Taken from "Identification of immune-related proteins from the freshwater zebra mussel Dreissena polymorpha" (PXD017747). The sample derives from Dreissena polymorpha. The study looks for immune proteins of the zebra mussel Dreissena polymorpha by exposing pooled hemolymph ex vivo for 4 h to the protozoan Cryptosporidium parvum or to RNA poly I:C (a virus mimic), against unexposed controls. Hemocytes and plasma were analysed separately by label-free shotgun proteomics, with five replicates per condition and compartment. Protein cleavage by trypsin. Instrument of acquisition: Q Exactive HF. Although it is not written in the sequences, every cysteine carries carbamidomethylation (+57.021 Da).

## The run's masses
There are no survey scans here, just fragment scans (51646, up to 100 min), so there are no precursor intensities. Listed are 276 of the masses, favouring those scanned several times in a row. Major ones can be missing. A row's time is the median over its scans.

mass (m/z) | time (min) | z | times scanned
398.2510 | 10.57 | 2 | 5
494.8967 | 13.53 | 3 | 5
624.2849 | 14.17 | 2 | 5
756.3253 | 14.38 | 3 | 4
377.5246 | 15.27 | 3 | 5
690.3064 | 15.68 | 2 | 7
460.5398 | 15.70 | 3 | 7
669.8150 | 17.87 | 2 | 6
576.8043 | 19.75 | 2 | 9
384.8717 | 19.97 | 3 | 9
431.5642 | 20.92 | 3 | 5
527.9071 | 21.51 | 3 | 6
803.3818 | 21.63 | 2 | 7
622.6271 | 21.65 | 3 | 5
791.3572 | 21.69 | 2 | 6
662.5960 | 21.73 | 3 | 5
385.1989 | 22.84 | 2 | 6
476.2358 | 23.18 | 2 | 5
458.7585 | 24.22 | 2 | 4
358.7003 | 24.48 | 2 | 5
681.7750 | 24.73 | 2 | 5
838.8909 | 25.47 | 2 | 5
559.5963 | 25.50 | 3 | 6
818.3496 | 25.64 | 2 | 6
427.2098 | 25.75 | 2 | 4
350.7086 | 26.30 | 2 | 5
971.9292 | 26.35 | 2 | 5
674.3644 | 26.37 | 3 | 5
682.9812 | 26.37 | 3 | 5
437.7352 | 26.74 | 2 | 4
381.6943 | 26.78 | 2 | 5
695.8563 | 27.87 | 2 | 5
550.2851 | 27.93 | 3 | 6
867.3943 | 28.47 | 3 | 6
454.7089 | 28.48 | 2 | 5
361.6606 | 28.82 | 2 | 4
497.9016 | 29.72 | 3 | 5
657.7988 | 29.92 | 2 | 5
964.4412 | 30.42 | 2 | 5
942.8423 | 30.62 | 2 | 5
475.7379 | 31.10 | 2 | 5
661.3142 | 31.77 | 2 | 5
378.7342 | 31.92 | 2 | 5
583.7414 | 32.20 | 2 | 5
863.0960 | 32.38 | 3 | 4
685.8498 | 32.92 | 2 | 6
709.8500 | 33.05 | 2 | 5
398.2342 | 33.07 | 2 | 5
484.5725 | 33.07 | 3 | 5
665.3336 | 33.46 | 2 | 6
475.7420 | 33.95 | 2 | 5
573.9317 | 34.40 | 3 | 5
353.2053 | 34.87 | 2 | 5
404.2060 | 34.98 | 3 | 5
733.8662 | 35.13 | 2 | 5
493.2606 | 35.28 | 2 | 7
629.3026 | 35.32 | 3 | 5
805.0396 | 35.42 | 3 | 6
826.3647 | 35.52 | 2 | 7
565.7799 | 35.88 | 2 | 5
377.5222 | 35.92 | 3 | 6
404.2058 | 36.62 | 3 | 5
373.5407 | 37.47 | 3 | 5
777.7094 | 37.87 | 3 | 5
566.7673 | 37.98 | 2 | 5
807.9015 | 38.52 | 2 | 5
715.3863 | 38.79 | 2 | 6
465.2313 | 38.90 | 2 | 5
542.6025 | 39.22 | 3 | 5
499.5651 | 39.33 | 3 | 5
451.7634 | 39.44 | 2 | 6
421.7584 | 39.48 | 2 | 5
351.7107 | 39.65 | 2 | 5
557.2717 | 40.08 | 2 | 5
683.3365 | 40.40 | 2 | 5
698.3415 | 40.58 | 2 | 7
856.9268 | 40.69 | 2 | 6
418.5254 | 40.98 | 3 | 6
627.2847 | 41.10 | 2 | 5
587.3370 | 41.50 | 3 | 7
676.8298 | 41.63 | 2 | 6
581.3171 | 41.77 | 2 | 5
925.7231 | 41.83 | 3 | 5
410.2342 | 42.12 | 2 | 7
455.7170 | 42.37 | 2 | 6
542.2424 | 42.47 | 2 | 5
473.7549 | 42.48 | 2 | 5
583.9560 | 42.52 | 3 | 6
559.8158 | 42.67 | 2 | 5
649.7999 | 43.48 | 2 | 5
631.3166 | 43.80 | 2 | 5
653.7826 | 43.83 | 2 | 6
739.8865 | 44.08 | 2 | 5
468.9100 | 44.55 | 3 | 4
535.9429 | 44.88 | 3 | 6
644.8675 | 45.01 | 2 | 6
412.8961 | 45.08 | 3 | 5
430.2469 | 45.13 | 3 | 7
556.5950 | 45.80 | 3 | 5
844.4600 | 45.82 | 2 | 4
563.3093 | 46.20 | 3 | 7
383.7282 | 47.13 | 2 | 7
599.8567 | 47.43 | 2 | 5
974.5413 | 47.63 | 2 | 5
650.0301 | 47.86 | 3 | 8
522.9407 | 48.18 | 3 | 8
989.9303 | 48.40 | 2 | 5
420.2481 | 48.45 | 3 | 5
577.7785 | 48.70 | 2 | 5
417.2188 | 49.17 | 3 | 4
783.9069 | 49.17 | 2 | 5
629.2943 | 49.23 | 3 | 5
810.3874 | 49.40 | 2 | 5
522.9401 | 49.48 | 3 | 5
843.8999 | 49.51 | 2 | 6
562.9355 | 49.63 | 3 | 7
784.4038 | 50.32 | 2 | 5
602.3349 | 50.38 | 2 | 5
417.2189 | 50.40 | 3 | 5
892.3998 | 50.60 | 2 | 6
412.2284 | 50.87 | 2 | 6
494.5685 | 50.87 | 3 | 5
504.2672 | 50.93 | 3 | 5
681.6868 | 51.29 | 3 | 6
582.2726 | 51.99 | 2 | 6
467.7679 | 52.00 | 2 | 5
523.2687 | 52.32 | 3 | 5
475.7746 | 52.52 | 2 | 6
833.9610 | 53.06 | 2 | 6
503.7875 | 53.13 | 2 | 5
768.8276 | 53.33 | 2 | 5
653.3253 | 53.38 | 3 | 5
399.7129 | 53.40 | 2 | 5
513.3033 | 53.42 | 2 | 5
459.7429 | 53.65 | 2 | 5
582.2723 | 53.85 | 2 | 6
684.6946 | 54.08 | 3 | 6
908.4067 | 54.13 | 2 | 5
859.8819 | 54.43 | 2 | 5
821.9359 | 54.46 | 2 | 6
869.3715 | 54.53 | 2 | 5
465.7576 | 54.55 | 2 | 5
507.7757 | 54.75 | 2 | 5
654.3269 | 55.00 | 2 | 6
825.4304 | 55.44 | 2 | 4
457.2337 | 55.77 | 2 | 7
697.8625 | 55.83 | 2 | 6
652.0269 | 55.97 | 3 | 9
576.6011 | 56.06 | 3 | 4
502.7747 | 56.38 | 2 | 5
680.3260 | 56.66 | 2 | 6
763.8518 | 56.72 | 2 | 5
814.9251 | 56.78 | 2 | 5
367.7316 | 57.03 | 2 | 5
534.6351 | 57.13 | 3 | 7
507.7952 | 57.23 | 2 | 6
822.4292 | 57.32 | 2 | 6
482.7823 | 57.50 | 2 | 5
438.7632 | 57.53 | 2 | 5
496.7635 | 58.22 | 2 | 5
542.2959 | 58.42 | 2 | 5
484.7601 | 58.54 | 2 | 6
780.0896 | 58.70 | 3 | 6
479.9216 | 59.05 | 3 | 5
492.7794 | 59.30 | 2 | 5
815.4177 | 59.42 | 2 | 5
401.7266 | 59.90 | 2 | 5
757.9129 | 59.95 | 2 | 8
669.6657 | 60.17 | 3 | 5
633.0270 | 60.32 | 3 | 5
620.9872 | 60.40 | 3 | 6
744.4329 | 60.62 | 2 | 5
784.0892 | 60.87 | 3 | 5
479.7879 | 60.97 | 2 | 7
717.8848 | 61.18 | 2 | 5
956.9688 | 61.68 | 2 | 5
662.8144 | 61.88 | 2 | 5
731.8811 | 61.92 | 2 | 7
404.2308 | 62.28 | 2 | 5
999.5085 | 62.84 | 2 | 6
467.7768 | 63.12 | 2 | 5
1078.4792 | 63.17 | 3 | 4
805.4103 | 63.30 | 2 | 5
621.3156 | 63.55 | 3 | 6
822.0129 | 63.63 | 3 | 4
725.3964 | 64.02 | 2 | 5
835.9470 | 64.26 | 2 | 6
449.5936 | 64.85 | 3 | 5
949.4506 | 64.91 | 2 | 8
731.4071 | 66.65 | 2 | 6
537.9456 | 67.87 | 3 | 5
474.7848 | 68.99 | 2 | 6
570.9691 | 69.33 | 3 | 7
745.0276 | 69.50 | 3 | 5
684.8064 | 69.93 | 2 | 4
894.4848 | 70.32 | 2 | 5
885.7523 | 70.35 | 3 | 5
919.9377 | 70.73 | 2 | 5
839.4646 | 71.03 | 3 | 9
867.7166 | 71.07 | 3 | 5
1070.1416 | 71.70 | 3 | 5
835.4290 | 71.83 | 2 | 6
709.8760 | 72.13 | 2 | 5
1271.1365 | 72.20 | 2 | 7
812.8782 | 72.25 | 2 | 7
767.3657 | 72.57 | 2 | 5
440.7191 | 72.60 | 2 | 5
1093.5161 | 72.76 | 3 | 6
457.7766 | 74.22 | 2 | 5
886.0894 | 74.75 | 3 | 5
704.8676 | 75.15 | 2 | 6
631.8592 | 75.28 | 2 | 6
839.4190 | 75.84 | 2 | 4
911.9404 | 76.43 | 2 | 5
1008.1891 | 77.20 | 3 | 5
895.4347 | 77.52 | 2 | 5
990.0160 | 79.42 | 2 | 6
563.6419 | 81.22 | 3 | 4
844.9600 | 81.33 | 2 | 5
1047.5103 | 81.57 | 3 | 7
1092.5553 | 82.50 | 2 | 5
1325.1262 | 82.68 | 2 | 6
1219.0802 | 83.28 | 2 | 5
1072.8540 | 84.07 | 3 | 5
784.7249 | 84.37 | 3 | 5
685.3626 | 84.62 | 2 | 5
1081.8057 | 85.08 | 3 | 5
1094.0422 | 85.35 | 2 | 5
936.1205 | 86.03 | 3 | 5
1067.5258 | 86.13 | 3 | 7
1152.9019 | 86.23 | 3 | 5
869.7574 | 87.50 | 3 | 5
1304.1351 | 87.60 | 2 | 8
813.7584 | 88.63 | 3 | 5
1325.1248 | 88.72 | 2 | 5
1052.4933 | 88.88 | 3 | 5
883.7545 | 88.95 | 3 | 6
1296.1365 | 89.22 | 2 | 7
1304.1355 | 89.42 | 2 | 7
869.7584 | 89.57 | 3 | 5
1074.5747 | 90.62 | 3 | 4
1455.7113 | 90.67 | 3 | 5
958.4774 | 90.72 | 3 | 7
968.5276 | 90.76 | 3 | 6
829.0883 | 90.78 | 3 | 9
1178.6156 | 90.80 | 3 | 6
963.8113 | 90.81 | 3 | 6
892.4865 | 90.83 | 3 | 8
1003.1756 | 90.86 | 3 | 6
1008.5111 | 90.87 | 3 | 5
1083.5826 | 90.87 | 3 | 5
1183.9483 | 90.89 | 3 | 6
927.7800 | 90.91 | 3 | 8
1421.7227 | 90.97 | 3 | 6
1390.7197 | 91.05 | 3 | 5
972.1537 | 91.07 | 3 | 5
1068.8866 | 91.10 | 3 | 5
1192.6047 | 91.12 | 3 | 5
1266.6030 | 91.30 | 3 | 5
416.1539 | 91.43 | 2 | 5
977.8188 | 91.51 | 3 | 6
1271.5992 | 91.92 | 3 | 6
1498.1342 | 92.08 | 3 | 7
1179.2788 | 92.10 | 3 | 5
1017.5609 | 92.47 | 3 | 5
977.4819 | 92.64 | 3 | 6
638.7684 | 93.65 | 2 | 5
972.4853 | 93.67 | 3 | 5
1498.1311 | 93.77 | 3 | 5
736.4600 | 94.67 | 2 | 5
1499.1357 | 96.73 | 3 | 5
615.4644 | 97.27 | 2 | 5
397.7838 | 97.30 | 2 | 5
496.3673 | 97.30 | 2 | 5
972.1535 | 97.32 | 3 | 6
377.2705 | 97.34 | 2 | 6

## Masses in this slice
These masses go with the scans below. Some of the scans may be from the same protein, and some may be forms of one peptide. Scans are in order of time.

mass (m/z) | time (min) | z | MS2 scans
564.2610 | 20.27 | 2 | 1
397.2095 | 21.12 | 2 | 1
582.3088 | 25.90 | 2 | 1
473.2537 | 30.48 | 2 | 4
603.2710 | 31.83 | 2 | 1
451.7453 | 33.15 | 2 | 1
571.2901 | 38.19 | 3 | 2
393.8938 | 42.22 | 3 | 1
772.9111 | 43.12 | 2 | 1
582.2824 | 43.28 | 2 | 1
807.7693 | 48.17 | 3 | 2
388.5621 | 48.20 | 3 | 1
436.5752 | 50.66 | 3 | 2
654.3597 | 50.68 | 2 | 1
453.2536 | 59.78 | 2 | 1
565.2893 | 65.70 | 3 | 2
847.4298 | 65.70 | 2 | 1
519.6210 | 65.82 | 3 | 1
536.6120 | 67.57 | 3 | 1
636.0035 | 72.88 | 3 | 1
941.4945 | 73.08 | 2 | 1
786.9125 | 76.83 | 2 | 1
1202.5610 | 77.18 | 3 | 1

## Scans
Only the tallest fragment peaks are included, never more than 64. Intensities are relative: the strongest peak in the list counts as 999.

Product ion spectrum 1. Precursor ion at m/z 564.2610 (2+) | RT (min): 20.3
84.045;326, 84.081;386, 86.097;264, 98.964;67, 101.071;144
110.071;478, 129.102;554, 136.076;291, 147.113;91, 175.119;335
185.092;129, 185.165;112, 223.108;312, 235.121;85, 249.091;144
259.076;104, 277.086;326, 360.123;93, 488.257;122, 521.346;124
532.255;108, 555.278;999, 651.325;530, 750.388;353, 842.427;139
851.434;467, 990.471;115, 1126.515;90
Peptide matches:
- M(+15.99)ETVYQQGR, confident, 99%
From: VWFD domain-containing protein (DPMN_105036, A0A9D4H8U5)
Peak identities: imm E-H2O at 84.045; imm Q at 101.071; imm Y at 136.076; y1 at 175.119; a2 at 249.091; b2-H2O at 259.076; b2 at 277.086; b3-H2O at 360.123; y4 at 488.257; y5 at 651.325; y6 at 750.388; y7 at 851.434

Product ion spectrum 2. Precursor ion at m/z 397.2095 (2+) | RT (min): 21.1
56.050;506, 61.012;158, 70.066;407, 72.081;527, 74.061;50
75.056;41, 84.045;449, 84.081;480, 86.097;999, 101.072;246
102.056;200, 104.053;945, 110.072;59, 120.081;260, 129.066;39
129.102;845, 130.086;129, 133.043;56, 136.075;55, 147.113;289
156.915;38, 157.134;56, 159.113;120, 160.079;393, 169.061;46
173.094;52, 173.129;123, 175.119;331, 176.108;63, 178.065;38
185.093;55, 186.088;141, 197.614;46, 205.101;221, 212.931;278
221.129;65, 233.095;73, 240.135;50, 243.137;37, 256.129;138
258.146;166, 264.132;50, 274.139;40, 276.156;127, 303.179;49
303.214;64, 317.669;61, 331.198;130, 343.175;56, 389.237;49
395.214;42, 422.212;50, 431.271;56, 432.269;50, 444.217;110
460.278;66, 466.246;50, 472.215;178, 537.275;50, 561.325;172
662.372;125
Peptide matches:
- MTTAIEK, fairly confident, 95%
From: VWFD domain-containing protein (DPMN_105036, A0A9D4H8U5)
Peak identities: imm T at 74.061; imm E-H2O at 84.045; imm K-NH3 at 84.081; imm L/I at 86.097; imm E at 102.056; imm M at 104.053; y1-H2O at 129.102; y1-NH3 at 130.086; y1 at 147.113; a2 at 205.101; b2 at 233.095; internal-TTA-H2O at 256.129; y2-H2O at 258.146; internal-TTA at 274.139; y2 at 276.156; y3 at 389.237; y4 at 460.278; y5 at 561.325; y6 at 662.372

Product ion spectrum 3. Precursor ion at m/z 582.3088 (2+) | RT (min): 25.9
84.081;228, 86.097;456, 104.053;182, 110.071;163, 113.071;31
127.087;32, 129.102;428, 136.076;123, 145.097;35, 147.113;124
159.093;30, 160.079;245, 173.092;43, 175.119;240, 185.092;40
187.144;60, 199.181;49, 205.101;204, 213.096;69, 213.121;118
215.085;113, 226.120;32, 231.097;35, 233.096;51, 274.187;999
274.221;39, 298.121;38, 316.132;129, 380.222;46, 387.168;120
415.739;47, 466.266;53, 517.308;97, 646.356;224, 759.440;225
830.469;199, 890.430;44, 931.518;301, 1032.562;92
Against scan 2, the neutral mass is about 370.20 Da heavier. Recurring here: that scan's b2. Moved by the same mass: scan 2's y1 to 517.308 (y4 here), y2 to 646.356 (y5 here), y3 to 759.440 (y6 here), y4 to 830.469 (y7 here), y5 to 931.518 (y8 here).
Peptide matches:
- MTTAIEKDVR, confident, 99%
From: VWFD domain-containing protein (DPMN_105036, A0A9D4H8U5)
Peak identities: imm K-NH3 at 84.081; imm L/I at 86.097; imm M at 104.053; internal-TA-CO at 145.097; internal-TA at 173.092; y1 at 175.119; a2 at 205.101; b2-H2O at 215.085; b2 at 233.096; y2 at 274.187; b3-H2O at 316.132; y6 2+ at 380.222; b4-H2O at 387.168; y7 2+ at 415.739; y8 2+ at 466.266; y4 at 517.308; y5 at 646.356; y6 at 759.440; y7 at 830.469; b8 at 890.430; y8 at 931.518; y9 at 1032.562

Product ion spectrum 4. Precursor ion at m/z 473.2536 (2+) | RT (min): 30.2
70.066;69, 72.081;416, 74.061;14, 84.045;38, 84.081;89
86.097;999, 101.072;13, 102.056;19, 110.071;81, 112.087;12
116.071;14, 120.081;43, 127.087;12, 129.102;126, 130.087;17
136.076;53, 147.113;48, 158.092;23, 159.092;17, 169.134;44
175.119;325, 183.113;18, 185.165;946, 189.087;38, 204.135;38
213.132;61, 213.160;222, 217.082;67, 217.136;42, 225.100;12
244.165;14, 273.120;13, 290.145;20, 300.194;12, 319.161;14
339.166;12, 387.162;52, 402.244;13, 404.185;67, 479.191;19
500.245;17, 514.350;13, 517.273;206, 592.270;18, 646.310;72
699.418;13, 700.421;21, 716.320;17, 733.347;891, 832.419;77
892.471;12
Peptide matches:
- LVSELNDR, confident, 99%
From: VWFD domain-containing protein (DPMN_105036, A0A9D4H8U5)
Peak identities: imm V at 72.081; imm E-H2O at 84.045; imm L/I at 86.097; imm E at 102.056; imm R-NH3 at 112.087; y1-NH3 at 158.092; y1 at 175.119; a2 at 185.165; internal-SE-CO at 189.087; b2 at 213.160; internal-SE at 217.082; y2-NH3 at 273.120; y2 at 290.145; b3 at 300.194; y3-NH3 at 387.162; y3 at 404.185; y4-NH3 at 500.245; y4 at 517.273; y5 at 646.310; y6-NH3 at 716.320; y6 at 733.347; y7 at 832.419

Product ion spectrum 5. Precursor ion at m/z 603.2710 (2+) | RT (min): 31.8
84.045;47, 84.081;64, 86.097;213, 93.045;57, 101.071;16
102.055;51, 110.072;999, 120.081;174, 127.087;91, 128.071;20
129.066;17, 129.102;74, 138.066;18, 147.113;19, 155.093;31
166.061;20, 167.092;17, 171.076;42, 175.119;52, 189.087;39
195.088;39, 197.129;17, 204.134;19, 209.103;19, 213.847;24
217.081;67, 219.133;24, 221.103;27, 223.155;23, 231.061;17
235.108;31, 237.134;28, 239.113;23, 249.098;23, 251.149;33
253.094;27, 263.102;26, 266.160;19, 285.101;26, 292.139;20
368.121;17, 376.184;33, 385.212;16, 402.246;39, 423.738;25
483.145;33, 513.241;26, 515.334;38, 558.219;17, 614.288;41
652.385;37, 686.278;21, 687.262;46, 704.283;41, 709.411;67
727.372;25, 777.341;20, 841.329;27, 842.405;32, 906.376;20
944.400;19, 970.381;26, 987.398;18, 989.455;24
Peptide matches:
- TDFDLTHNDK, fairly confident, 90%
From: VWFD domain-containing protein (DPMN_105036, A0A9D4H8U5)
Peak identities: imm K-NH3 at 84.081; imm L/I at 86.097; imm H at 110.072; imm F at 120.081; y1-H2O at 129.102; y1 at 147.113; a2 at 189.087; b2 at 217.081; internal-TH-H2O at 221.103; internal-DF-CO at 235.108; internal-TH at 239.113; internal-DF at 263.102; y3 at 376.184; y4 at 513.241; y5 at 614.288; y6 at 727.372; y7 at 842.405; b8 at 944.400; y8 at 989.455

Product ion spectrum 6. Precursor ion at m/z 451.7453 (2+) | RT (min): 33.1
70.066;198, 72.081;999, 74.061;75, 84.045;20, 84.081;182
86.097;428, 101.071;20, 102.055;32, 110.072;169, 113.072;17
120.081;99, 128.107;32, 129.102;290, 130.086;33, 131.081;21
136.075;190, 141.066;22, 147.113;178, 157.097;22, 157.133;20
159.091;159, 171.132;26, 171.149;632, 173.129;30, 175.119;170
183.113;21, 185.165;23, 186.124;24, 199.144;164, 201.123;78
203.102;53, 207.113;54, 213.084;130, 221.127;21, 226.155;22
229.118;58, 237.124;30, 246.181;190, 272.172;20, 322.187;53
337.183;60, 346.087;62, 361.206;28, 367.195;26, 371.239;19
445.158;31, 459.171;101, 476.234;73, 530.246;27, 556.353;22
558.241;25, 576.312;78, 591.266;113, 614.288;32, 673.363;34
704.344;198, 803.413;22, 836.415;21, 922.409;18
Peptide matches:
- VVIDDDVK, confident, 99%
From: VWFD domain-containing protein (DPMN_105036, A0A9D4H8U5)
Peak identities: imm V at 72.081; imm K-NH3 at 84.081; imm L/I at 86.097; y1-H2O at 129.102; y1-NH3 at 130.086; y1 at 147.113; a2 at 171.149; b2 at 199.144; internal-ID-CO at 201.123; internal-ID at 229.118; y2 at 246.181; internal-DDD at 346.087; y3 at 361.206; internal-DDDV at 445.158; internal-IDDD at 459.171; y4 at 476.234; y5 at 591.266; y6 at 704.344; y7 at 803.413

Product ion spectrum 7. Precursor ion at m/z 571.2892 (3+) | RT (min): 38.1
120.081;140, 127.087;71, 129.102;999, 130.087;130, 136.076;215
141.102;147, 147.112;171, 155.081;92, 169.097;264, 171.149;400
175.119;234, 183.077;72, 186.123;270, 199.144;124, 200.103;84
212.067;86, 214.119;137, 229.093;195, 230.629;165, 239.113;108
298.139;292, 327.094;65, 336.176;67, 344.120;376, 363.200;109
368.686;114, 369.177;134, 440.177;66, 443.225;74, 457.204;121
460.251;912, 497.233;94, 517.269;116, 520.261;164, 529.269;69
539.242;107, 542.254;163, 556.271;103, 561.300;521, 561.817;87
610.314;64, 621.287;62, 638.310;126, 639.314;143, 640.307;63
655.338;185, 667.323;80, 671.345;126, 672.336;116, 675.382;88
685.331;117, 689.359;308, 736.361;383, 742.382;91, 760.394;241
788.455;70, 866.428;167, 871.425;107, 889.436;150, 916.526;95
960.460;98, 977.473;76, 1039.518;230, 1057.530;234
Peptide matches:
- HTFDLAYKPGYANSK, fairly confident, 90%
From: VWFD domain-containing protein (DPMN_105036, A0A9D4H8U5)
Peak identities: imm F at 120.081; y1-H2O at 129.102; y1-NH3 at 130.087; imm Y at 136.076; y1 at 147.112; b2 at 239.113; y7 2+ at 368.686; b11-H2O 2+ at 638.310; y6 at 639.314; b6-H2O at 667.323; b6 at 685.331; y7 at 736.361

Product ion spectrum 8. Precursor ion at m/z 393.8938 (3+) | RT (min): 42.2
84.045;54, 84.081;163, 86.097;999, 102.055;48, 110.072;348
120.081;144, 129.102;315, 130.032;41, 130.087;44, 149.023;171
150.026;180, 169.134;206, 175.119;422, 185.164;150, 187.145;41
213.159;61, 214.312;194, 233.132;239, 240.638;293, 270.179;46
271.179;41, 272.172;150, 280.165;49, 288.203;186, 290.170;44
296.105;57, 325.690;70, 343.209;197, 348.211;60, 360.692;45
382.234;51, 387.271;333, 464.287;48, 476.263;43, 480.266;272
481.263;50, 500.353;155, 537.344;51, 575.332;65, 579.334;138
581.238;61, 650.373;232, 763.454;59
Peptide matches:
- M(+15.99)LGVIAVHAPR, confident, 99%
From: VWFD domain-containing protein (DPMN_105036, A0A9D4H8U5)
Peak identities: imm L/I at 86.097; imm H at 110.072; y1 at 175.119; internal-VI-CO at 185.164; internal-VI at 213.159; a2 at 233.132; y4 2+ at 240.638; internal-LGV at 270.179; y2 at 272.172; y5 2+ at 290.170; y6 2+ at 325.690; y3 at 343.209; y7 2+ at 382.234; y4 at 480.266; y5 at 579.334; y6 at 650.373; y7 at 763.454

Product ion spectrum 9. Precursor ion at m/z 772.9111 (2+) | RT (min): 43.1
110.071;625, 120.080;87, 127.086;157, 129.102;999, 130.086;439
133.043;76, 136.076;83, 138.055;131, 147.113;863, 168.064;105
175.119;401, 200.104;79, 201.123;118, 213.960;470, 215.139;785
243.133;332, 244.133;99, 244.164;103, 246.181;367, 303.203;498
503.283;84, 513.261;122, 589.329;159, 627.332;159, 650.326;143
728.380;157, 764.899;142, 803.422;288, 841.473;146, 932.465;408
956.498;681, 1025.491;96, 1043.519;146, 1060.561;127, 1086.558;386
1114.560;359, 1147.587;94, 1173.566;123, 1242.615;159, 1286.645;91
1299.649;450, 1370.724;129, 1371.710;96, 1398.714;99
Peptide matches:
- RGQWVTLDSAQGVK, confident, 99%
From: VWFD domain-containing protein (DPMN_105036, A0A9D4H8U5)
Peak identities: y1-H2O at 129.102; y1-NH3 at 130.086; y1 at 147.113; internal-AQ at 200.104; internal-VT at 201.123; internal-TL at 215.139; y2 at 246.181; y3 at 303.203; b9-H2O 2+ at 513.261; y6 at 589.329; b5 at 627.332; b12 2+ at 650.326; b6 at 728.380; b7 at 841.473; b8 at 956.498; b9 at 1043.519; b10 at 1114.560; b11 at 1242.615; b12 at 1299.649; y13-H2O at 1370.724; y13-NH3 at 1371.710; b13 at 1398.714

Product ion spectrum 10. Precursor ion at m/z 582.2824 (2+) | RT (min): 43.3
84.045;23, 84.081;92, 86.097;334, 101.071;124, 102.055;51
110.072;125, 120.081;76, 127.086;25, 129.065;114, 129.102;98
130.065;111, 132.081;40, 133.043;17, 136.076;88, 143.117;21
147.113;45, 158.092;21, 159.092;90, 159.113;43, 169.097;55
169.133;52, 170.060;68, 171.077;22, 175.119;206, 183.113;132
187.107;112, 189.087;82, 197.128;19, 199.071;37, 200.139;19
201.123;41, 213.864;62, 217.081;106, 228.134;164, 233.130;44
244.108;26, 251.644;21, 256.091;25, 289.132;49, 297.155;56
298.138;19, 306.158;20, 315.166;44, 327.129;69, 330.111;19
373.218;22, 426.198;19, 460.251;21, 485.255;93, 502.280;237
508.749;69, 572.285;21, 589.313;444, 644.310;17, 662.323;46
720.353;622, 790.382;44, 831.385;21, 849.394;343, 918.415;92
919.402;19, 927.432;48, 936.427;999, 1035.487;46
Peptide matches:
- GAVSEMSPVMR, confident, 99%
From: VWFD domain-containing protein (DPMN_105036, A0A9D4H8U5)
Peak identities: imm E-H2O at 84.045; a2 at 101.071; imm E at 102.055; b2 at 129.065; y1-NH3 at 158.092; internal-VS-CO at 159.113; internal-VS-H2O at 169.097; internal-PV-CO at 169.133; y1 at 175.119; internal-VS at 187.107; internal-SE-CO at 189.087; internal-PV at 197.128; internal-SE-H2O at 199.071; a3 at 200.139; internal-SE at 217.081; b3 at 228.134; y2-NH3 at 289.132; b4-H2O at 297.155; y2 at 306.158; b4 at 315.166; b5-H2O at 426.198; y4-NH3 at 485.255; y4 at 502.280; y5-NH3 at 572.285; y5 at 589.313; y6 at 720.353; y7-H2O at 831.385; y7 at 849.394; y8-H2O at 918.415; y8-NH3 at 919.402; y8 at 936.427; y9 at 1035.487

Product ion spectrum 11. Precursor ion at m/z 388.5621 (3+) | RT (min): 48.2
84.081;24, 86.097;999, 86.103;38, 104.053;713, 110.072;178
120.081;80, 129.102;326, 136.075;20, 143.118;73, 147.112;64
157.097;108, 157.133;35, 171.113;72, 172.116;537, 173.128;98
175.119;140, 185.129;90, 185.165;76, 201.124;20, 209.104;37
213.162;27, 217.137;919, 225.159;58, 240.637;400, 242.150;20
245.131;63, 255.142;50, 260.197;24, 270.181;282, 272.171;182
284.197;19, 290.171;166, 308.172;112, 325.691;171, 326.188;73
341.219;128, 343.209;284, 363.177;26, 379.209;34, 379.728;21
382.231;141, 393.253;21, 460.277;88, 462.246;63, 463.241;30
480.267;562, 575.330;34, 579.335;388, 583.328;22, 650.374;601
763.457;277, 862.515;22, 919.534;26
Relative to scan 8, the neutral mass is about 16.00 Da lighter. Recurring here: that scan's y4, y4 2+, y5, y5 2+, y6, y6 2+, y7 and y7 2+.
Peptide matches:
- MLGVIAVHAPR, confident, 99%
From: VWFD domain-containing protein (DPMN_105036, A0A9D4H8U5)
Peak identities: imm L/I at 86.097; imm M at 104.053; imm H at 110.072; internal-GV-CO at 129.102; internal-LG-CO at 143.118; internal-GV at 157.097; internal-IA-CO at 157.133; internal-LG at 171.113; y1 at 175.119; internal-IA at 185.129; internal-VI-CO at 185.165; internal-HA at 209.104; internal-VI at 213.162; a2 at 217.137; y4 2+ at 240.637; b2 at 245.131; y2-NH3 at 255.142; internal-LGV at 270.181; y2 at 272.171; internal-VIA at 284.197; y5 2+ at 290.171; internal-AVH at 308.172; y6 2+ at 325.691; internal-GVIA at 341.219; y3 at 343.209; internal-AVHA at 379.209; y7 2+ at 382.231; y9 2+ at 460.277; y4-NH3 at 463.241; y4 at 480.267; y5 at 579.335; y6 at 650.374; y7 at 763.457

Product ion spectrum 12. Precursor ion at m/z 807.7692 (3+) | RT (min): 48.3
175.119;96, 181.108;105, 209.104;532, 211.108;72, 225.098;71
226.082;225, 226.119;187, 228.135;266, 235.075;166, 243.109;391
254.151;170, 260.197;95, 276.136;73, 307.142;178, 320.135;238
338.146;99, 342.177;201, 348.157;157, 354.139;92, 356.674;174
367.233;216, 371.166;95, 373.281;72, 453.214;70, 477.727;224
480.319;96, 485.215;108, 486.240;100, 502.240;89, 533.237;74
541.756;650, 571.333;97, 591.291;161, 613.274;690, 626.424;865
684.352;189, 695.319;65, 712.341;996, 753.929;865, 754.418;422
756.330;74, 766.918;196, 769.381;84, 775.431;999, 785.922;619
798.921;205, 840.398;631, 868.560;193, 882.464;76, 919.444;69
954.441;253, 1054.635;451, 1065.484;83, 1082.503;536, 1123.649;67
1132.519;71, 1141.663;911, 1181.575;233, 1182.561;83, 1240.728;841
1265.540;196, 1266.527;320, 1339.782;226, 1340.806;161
Peptide matches:
- HAEFQVQNQVVSGENKPGVLLK, confident, 99%
From: VWFD domain-containing protein (DPMN_105036, A0A9D4H8U5)
Peak identities: a2 at 181.108; b2 at 209.104; internal-QV at 228.135; b4 2+ at 243.109; internal-PGV at 254.151; y2 at 260.197; internal-FQ at 276.136; b5 2+ at 307.142; b3-H2O at 320.135; b3 at 338.146; internal-VQN at 342.177; b6-NH3 2+ at 348.157; b6 2+ at 356.674; internal-PGVL at 367.233; internal-QNQ at 371.166; y3 at 373.281; b8 2+ at 477.727; internal-PGVLL at 480.319; b4 at 485.215; b9-NH3 2+ at 533.237; b9 2+ at 541.756; y11 2+ at 571.333; b10 2+ at 591.291; b5 at 613.274; y6 at 626.424; a6 at 684.352; b6-NH3 at 695.319; b6 at 712.341; b7 at 840.398; y8 at 868.560; b8 at 954.441; y10 at 1054.635; b9-NH3 at 1065.484; b9 at 1082.503; y11-H2O at 1123.649; y11 at 1141.663; b10 at 1181.575; y12 at 1240.728; y13 at 1339.782

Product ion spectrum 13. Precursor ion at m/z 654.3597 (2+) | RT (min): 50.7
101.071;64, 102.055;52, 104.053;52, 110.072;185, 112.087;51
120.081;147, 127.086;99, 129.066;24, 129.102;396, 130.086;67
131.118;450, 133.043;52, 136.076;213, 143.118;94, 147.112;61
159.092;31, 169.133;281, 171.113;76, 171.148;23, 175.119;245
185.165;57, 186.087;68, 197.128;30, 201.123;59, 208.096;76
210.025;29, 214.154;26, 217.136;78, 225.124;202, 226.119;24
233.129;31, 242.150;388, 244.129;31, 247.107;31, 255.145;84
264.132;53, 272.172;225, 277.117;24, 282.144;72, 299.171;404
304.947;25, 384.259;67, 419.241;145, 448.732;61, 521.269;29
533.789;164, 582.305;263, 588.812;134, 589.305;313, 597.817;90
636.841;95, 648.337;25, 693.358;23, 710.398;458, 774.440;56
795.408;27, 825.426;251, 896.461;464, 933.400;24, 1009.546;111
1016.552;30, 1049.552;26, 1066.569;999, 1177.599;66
Peptide matches:
- LQGLADKYFPR, confident, 99%
From: VWFD domain-containing protein (DPMN_105036, A0A9D4H8U5)
Peak identities: imm Q at 101.071; imm R-NH3 at 112.087; imm F at 120.081; imm Y at 136.076; internal-GL-CO at 143.118; internal-GL at 171.113; y1 at 175.119; internal-QG at 186.087; a2 at 214.154; b2-NH3 at 225.124; b2 at 242.150; internal-DK at 244.129; y2-NH3 at 255.145; y2 at 272.172; b3-NH3 at 282.144; b3 at 299.171; y3 at 419.241; y7 2+ at 448.732; y9 2+ at 533.789; y4 at 582.305; y10-H2O 2+ at 588.812; y10-NH3 2+ at 589.305; y10 2+ at 597.817; y5 at 710.398; y6 at 825.426; y7 at 896.461; y8 at 1009.546; y9 at 1066.569; y10-NH3 at 1177.599

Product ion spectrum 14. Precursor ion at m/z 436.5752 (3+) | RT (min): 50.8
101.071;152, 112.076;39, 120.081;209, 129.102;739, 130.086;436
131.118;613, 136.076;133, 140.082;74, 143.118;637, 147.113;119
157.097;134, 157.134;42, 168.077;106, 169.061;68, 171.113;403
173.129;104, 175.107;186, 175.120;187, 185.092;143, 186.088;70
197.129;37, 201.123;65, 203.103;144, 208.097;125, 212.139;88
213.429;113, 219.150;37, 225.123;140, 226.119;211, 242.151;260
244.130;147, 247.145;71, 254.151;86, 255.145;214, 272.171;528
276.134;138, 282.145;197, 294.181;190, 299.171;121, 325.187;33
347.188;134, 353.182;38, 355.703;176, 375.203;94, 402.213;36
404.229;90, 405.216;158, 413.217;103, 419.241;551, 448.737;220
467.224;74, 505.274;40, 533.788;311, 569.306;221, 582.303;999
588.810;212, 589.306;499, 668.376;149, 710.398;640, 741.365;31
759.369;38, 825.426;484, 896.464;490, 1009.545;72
The same neutral mass as scan 13, at another charge and at about the same time. The peaks in common include that scan's y3, y4, y5, y6, y7, y7 2+, y8 and y9 2+.
Peptide matches:
- LQGLADKYFPR, confident, 99%
From: VWFD domain-containing protein (DPMN_105036, A0A9D4H8U5)
Peak identities: imm Q at 101.071; imm F at 120.081; imm Y at 136.076; internal-GL-CO at 143.118; internal-GL at 171.113; y1 at 175.120; internal-QG at 186.088; b2-NH3 at 225.123; b2 at 242.151; internal-DK at 244.130; y2-NH3 at 255.145; y2 at 272.171; b3-NH3 at 282.145; b3 at 299.171; y5-NH3 2+ at 347.188; y5 2+ at 355.703; y3-NH3 at 402.213; y6 2+ at 413.217; y3 at 419.241; y7 2+ at 448.737; y8 2+ at 505.274; y9 2+ at 533.788; y4 at 582.303; y10-H2O 2+ at 588.810; y10-NH3 2+ at 589.306; y5 at 710.398; y6 at 825.426; y7 at 896.464; y8 at 1009.545

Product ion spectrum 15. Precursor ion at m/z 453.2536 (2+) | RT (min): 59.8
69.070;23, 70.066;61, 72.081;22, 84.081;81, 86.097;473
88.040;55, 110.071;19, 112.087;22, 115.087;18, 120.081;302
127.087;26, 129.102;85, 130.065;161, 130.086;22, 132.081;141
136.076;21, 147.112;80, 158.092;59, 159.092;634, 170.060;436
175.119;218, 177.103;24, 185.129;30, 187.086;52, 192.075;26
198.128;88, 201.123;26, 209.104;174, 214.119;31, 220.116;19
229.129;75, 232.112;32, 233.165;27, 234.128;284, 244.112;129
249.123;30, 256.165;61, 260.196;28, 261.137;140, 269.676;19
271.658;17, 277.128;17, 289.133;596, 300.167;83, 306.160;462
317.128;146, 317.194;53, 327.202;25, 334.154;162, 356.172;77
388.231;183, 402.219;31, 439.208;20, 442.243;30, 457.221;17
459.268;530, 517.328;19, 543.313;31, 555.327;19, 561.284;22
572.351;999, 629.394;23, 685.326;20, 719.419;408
Peptide matches:
- WFLAAAAR, confident, 99%
From: VWFD domain-containing protein (DPMN_105036, A0A9D4H8U5)
Peak identities: imm L/I at 86.097; imm R-NH3 at 112.087; imm F at 120.081; y1-NH3 at 158.092; imm W at 159.092; y1 at 175.119; internal-LA at 185.129; internal-AAA at 214.119; y2-NH3 at 229.129; internal-LAA at 256.165; y3-NH3 at 300.167; a2 at 306.160; y3 at 317.194; internal-LAAA at 327.202; b2 at 334.154; y4 at 388.231; y5-NH3 at 442.243; y5 at 459.268; y6-NH3 at 555.327; y6 at 572.351; y7 at 719.419

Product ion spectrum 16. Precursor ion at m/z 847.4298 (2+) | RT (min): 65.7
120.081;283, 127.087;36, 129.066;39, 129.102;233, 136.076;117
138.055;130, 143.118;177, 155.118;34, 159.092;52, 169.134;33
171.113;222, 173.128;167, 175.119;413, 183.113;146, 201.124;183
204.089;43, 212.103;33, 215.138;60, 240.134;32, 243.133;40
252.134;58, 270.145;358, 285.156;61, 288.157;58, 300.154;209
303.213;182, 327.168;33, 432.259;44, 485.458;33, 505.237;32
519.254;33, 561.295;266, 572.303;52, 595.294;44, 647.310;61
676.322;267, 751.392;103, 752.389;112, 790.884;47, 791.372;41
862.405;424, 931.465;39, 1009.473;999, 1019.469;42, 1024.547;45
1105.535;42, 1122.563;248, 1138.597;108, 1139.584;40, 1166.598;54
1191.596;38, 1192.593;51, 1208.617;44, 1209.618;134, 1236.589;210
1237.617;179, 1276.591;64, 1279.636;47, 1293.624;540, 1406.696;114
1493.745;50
Peptide matches:
- ISSLGNIFWDEEKR, confident, 99%
From: VWFD domain-containing protein (DPMN_105036, A0A9D4H8U5)
Peak identities: imm F at 120.081; internal-LG-CO at 143.118; imm W at 159.092; internal-LG at 171.113; a2 at 173.128; y1 at 175.119; b2-H2O at 183.113; b2 at 201.124; b3-H2O at 270.145; internal-LGN at 285.156; b3 at 288.157; y2 at 303.213; y3 at 432.259; y7 2+ at 505.237; y4 at 561.295; b6 at 572.303; y10 2+ at 647.310; y5 at 676.322; y13 2+ at 790.884; y6 at 862.405; y7 at 1009.473; y8-NH3 at 1105.535; y8 at 1122.563; y9 at 1236.589; y10-NH3 at 1276.591; y10 at 1293.624; y11 at 1406.696; y12 at 1493.745

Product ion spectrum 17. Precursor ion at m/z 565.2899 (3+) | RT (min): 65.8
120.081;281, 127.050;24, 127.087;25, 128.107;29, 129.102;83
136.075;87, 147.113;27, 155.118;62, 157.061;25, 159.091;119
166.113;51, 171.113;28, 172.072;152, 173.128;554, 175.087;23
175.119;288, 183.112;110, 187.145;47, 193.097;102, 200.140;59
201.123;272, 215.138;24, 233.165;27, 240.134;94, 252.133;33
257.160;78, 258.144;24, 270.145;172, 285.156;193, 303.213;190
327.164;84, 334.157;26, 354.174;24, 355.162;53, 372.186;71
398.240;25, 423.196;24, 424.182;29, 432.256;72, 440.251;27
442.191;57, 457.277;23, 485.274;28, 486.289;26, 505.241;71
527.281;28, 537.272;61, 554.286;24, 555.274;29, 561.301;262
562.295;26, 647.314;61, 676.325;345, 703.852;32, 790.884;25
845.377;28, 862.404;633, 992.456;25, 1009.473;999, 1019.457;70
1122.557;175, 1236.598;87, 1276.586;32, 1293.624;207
Same neutral mass as scan 16, in a different charge state and at about the same time. The peaks in common include scan 16's y6, y7, y7 2+, y8, y9, y10, y10 2+ and y13 2+.
Peptide matches:
- ISSLGNIFWDEEKR, confident, 99%
From: VWFD domain-containing protein (DPMN_105036, A0A9D4H8U5)
Peak identities: imm F at 120.081; imm W at 159.091; internal-LG at 171.113; internal-GN at 172.072; a2 at 173.128; y1 at 175.119; b2-H2O at 183.112; b2 at 201.123; internal-EK-H2O at 240.134; internal-EK at 258.144; b3-H2O at 270.145; internal-LGN at 285.156; y2 at 303.213; internal-FW at 334.157; internal-SLGN at 372.186; internal-LGNI at 398.240; y6-NH3 2+ at 423.196; y3 at 432.256; b5-H2O at 440.251; y7 2+ at 505.241; b6-NH3 at 555.274; y4 at 561.301; y10 2+ at 647.314; y5 at 676.325; y11 2+ at 703.852; y13 2+ at 790.884; y6-NH3 at 845.377; y6 at 862.404; y7-NH3 at 992.456; y7 at 1009.473; y8 at 1122.557; y9 at 1236.598; y10-NH3 at 1276.586; y10 at 1293.624

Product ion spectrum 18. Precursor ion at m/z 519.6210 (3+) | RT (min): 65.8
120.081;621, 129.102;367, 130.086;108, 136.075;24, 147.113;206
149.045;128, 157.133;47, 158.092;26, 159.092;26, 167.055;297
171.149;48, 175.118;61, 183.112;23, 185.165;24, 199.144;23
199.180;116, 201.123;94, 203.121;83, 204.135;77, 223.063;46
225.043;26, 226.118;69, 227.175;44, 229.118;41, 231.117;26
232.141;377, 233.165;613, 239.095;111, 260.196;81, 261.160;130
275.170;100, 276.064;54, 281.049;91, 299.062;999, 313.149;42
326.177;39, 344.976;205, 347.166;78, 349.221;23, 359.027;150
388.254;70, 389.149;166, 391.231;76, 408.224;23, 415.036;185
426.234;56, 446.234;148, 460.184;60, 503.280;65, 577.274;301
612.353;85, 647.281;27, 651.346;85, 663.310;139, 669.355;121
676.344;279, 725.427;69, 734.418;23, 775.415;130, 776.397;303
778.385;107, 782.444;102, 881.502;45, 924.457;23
Peptide matches:
- DLKPQSIVVMVDGR, confident, 99%
From: VWFD domain-containing protein (DPMN_105036, A0A9D4H8U5)
Peak identities: y1-NH3 at 158.092; y1 at 175.118; a2 at 201.123; b2 at 229.118; y2 at 232.141; internal-PQS at 313.149; b6-H2O 2+ at 326.177; y3 at 347.166; internal-PQSI at 426.234; y4 at 446.234; y5 at 577.274; b6-H2O at 651.346; b6 at 669.355; y6 at 676.344; y7 at 775.415; b7 at 782.444; b8 at 881.502

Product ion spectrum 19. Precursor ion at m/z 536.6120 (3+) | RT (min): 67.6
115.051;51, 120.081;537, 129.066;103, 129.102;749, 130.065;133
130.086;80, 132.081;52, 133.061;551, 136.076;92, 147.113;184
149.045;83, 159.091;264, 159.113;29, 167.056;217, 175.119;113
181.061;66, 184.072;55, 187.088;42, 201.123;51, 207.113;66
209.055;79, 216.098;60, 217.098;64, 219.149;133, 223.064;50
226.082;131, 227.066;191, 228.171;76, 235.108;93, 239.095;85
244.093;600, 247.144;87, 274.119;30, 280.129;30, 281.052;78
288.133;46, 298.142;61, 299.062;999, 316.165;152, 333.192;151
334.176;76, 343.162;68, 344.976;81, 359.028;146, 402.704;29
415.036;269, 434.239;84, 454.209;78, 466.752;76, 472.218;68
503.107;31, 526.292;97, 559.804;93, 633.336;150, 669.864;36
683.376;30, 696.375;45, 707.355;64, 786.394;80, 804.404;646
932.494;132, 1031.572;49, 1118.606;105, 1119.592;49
Peptide matches:
- DQVFSVKPSWTWK, confident, 99%
From: VWFD domain-containing protein (DPMN_105036, A0A9D4H8U5)
Peak identities: imm F at 120.081; y1-H2O at 129.102; y1-NH3 at 130.086; y1 at 147.113; imm W at 159.091; internal-FS-CO at 207.113; a2 at 216.098; internal-FS-H2O at 217.098; internal-VF-CO at 219.149; b2-H2O at 226.082; b2-NH3 at 227.066; internal-VK at 228.171; internal-FS at 235.108; b2 at 244.093; internal-VF at 247.144; internal-SW at 274.119; internal-WT at 288.133; y2-NH3 at 316.165; y2 at 333.192; internal-VFS at 334.176; b3 at 343.162; y6 2+ at 402.704; y3 at 434.239; y7 2+ at 466.752; b4-H2O at 472.218; y9 2+ at 559.804; y10 2+ at 633.336; y5 at 707.355; y6-H2O at 786.394; y6 at 804.404; y7 at 932.494; y8 at 1031.572; y9 at 1118.606

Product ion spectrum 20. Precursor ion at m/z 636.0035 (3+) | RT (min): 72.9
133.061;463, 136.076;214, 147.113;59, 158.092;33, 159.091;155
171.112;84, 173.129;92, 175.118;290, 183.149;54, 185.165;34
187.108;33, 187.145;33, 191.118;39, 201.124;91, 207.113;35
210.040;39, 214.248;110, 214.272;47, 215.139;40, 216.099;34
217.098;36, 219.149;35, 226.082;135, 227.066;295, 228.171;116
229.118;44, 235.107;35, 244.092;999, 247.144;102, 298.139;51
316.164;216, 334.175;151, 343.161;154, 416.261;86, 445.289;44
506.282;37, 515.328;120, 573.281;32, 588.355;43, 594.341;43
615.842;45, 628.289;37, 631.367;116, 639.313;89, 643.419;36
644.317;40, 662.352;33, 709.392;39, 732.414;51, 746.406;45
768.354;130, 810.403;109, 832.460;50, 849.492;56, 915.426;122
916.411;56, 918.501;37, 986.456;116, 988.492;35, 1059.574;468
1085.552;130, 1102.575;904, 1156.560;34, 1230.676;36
Against scan 19, this peptide measures about 298.17 Da heavier. Recurring here: that scan's b2 and b3. Shifted by that mass: scan 19's y1 to 445.289 (y3 here), y2 to 631.367 (y4 here), y3 to 732.414 (y5 here), y6 to 1102.575 (y8 here), y7 to 1230.676 (y9 here).
Peptide matches:
- DQVFSVKPSWTWK(+43.01)VR, fairly confident, 90%
From: VWFD domain-containing protein (DPMN_105036, A0A9D4H8U5)
Peak identities: y1-NH3 at 158.092; imm W at 159.091; y1 at 175.118; internal-SV at 187.108; internal-FS-CO at 207.113; a2 at 216.099; internal-FS-H2O at 217.098; internal-VF-CO at 219.149; b2-H2O at 226.082; b2-NH3 at 227.066; internal-VK at 228.171; internal-FS at 235.107; b2 at 244.092; internal-VF at 247.144; internal-VFS-H2O at 316.164; internal-VFS at 334.175; b3 at 343.161; y3 at 445.289; y9 2+ at 615.842; y4 at 631.367; y5 at 732.414; y6 at 918.501; b9 at 988.492; y8-NH3 at 1085.552; y8 at 1102.575; b10-H2O at 1156.560; y9 at 1230.676

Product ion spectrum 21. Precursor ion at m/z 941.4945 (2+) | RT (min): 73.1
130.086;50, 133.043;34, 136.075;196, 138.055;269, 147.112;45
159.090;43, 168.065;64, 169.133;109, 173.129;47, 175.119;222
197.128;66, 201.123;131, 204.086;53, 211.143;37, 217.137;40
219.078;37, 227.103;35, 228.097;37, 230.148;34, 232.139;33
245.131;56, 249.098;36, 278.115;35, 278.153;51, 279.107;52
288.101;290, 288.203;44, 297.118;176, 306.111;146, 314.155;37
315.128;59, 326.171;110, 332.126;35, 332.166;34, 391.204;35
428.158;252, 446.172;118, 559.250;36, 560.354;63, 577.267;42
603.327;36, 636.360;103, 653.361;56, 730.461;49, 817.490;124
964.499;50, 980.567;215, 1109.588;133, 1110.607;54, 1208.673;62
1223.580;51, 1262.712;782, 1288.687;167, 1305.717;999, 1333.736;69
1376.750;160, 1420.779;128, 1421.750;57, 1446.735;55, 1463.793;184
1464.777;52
Peptide matches:
- SSMLSAPVEYSGITK(+43.01)LR, fairly confident, 90%
From: VWFD domain-containing protein (DPMN_105036, A0A9D4H8U5)
Peak identities: imm Y at 136.075; internal-PV-CO at 169.133; internal-LS-CO at 173.129; y1 at 175.119; internal-PV at 197.128; internal-LS at 201.123; internal-ML-CO at 217.137; internal-ML at 245.131; a3 at 278.115; b3-H2O at 288.101; y2 at 288.203; b3 at 306.111; internal-SML-H2O at 314.155; internal-PVE at 326.171; internal-SML at 332.166; b6-H2O at 559.250; y4 at 560.354; b6 at 577.267; y11 2+ at 653.361; y6 at 730.461; y7 at 817.490; y8 at 980.567; y9 at 1109.588; y10 at 1208.673; y11-NH3 at 1288.687; y11 at 1305.717; y12 at 1376.750; y13-NH3 at 1446.735; y13 at 1463.793

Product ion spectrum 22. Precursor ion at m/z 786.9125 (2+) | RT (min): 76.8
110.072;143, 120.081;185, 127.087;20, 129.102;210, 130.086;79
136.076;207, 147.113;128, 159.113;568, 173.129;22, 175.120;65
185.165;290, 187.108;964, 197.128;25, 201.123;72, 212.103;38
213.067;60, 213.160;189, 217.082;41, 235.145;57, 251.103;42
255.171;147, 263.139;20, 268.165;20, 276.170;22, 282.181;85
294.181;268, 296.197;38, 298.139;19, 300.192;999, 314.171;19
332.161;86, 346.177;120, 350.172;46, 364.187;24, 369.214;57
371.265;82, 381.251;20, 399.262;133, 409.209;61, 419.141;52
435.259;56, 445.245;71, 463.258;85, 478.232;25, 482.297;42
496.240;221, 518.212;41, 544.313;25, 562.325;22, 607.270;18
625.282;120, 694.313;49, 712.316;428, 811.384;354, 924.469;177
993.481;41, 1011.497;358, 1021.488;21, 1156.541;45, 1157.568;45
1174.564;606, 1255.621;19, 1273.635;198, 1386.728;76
Peptide matches:
- SVLVYSLVSESDFK, confident, 99%
From: VWFD domain-containing protein (DPMN_105036, A0A9D4H8U5)
Peak identities: imm F at 120.081; y1-H2O at 129.102; y1-NH3 at 130.086; imm Y at 136.076; y1 at 147.113; a2 at 159.113; internal-SL-CO at 173.129; internal-VL-CO at 185.165; b2 at 187.108; internal-SL at 201.123; internal-VL at 213.160; internal-SE at 217.082; internal-VY-CO at 235.145; internal-YS at 251.103; internal-VY at 263.139; y2-H2O at 276.170; b3-H2O at 282.181; y2 at 294.181; b3 at 300.192; internal-VYS-H2O at 332.161; internal-YSL-H2O at 346.177; internal-VYS at 350.172; internal-YSL at 364.187; a4 at 371.265; b4-H2O at 381.251; b4 at 399.262; y3 at 409.209; internal-SESD at 419.141; internal-LVYS at 463.258; y4-H2O at 478.232; y4 at 496.240; b5-H2O at 544.313; b5 at 562.325; y5-H2O at 607.270; y5 at 625.282; y6 at 712.316; y7 at 811.384; y8 at 924.469; y9-H2O at 993.481; y9 at 1011.497; y10 at 1174.564; y11-H2O at 1255.621; y11 at 1273.635; y12 at 1386.728

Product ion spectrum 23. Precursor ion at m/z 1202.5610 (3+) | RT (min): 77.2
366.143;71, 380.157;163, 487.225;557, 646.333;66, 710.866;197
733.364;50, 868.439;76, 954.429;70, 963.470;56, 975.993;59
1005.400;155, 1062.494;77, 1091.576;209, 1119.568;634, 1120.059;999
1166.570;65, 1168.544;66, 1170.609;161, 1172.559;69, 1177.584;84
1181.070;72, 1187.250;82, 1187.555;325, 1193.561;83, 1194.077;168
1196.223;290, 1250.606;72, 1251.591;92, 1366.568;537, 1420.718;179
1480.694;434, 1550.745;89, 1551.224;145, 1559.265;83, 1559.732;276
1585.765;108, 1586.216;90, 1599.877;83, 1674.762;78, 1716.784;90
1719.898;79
Peptide matches:
- TRNDQCTEVFDSSLSNLRPCFLMVSPNPYR isolated at M+2, leaning, 80%
- TRNDQCTEVFDSSLSN(+0.98)LRPCFLMVSPNPYR isolated at M+1, doubtful, 5%
Either deamidation, or the instrument picked a heavier isotope.
From: VWFD domain-containing protein (DPMN_105036, A0A9D4H8U5)
Peak identities (best match): b4 at 487.225; y5 at 646.333; y6 at 733.364; y8 at 963.470; y16 2+ at 975.993; b8 at 1005.400; b18 2+ at 1062.494; y19 2+ at 1119.568; y20-NH3 2+ at 1168.544; precursor-NH3 3+ at 1196.223; y21 2+ at 1250.606; b11 at 1366.568; y12 at 1480.694; y26-NH3 2+ at 1550.745

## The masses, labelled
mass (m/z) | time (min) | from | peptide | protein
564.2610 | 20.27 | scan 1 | M(+15.99)ETVYQQGR | VWFD domain-containing protein (A0A9D4H8U5)
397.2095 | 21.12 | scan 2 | MTTAIEK | VWFD domain-containing protein (A0A9D4H8U5)
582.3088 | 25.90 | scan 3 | MTTAIEKDVR | VWFD domain-containing protein (A0A9D4H8U5)
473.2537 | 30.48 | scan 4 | LVSELNDR | VWFD domain-containing protein (A0A9D4H8U5)
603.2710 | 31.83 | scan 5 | TDFDLTHNDK | VWFD domain-containing protein (A0A9D4H8U5)
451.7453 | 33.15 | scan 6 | VVIDDDVK | VWFD domain-containing protein (A0A9D4H8U5)
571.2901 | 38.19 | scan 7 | HTFDLAYKPGYANSK | VWFD domain-containing protein (A0A9D4H8U5)
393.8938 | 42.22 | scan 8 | M(+15.99)LGVIAVHAPR | VWFD domain-containing protein (A0A9D4H8U5)
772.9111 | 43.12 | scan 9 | RGQWVTLDSAQGVK | VWFD domain-containing protein (A0A9D4H8U5)
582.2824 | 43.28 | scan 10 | GAVSEMSPVMR | VWFD domain-containing protein (A0A9D4H8U5)
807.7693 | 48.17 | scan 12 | HAEFQVQNQVVSGENKPGVLLK | VWFD domain-containing protein (A0A9D4H8U5)
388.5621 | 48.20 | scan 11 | MLGVIAVHAPR | VWFD domain-containing protein (A0A9D4H8U5)
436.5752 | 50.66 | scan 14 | LQGLADKYFPR | VWFD domain-containing protein (A0A9D4H8U5)
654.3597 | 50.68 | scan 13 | LQGLADKYFPR | VWFD domain-containing protein (A0A9D4H8U5)
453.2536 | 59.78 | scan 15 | WFLAAAAR | VWFD domain-containing protein (A0A9D4H8U5)
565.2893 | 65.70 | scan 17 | ISSLGNIFWDEEKR | VWFD domain-containing protein (A0A9D4H8U5)
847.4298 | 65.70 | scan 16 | ISSLGNIFWDEEKR | VWFD domain-containing protein (A0A9D4H8U5)
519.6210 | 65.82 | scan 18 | DLKPQSIVVMVDGR | VWFD domain-containing protein (A0A9D4H8U5)
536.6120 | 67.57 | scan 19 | DQVFSVKPSWTWK | VWFD domain-containing protein (A0A9D4H8U5)
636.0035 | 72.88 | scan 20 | DQVFSVKPSWTWK(+43.01)VR | VWFD domain-containing protein (A0A9D4H8U5)
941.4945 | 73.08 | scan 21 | SSMLSAPVEYSGITK(+43.01)LR | VWFD domain-containing protein (A0A9D4H8U5)
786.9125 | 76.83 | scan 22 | SVLVYSLVSESDFK | VWFD domain-containing protein (A0A9D4H8U5)
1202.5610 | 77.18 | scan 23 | TRNDQCTEVFDSSLSNLRPCFLMVSPNPYR isolated at M+2 (uncertain) | VWFD domain-containing protein (A0A9D4H8U5)

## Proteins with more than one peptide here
- Scans 1, 2, 3, 4, 5, 6, 7, 8, 9, 10, 11, 12, 13, 14, 15, 16, 17, 18, 19, 20, 21, 22 and 23: 20 peptides of VWFD domain-containing protein (DPMN_105036, A0A9D4H8U5). These scans cover residues 4-13, 130-139, 208-221, 352-366, 394-410, 430-451, 459-473, 537-547, 622-635, 923-930, 956-966, 1033-1040, 1052-1060, 1318-1328, 1406-1419, 1450-1463 and 1531-1568 of its 1910 residues.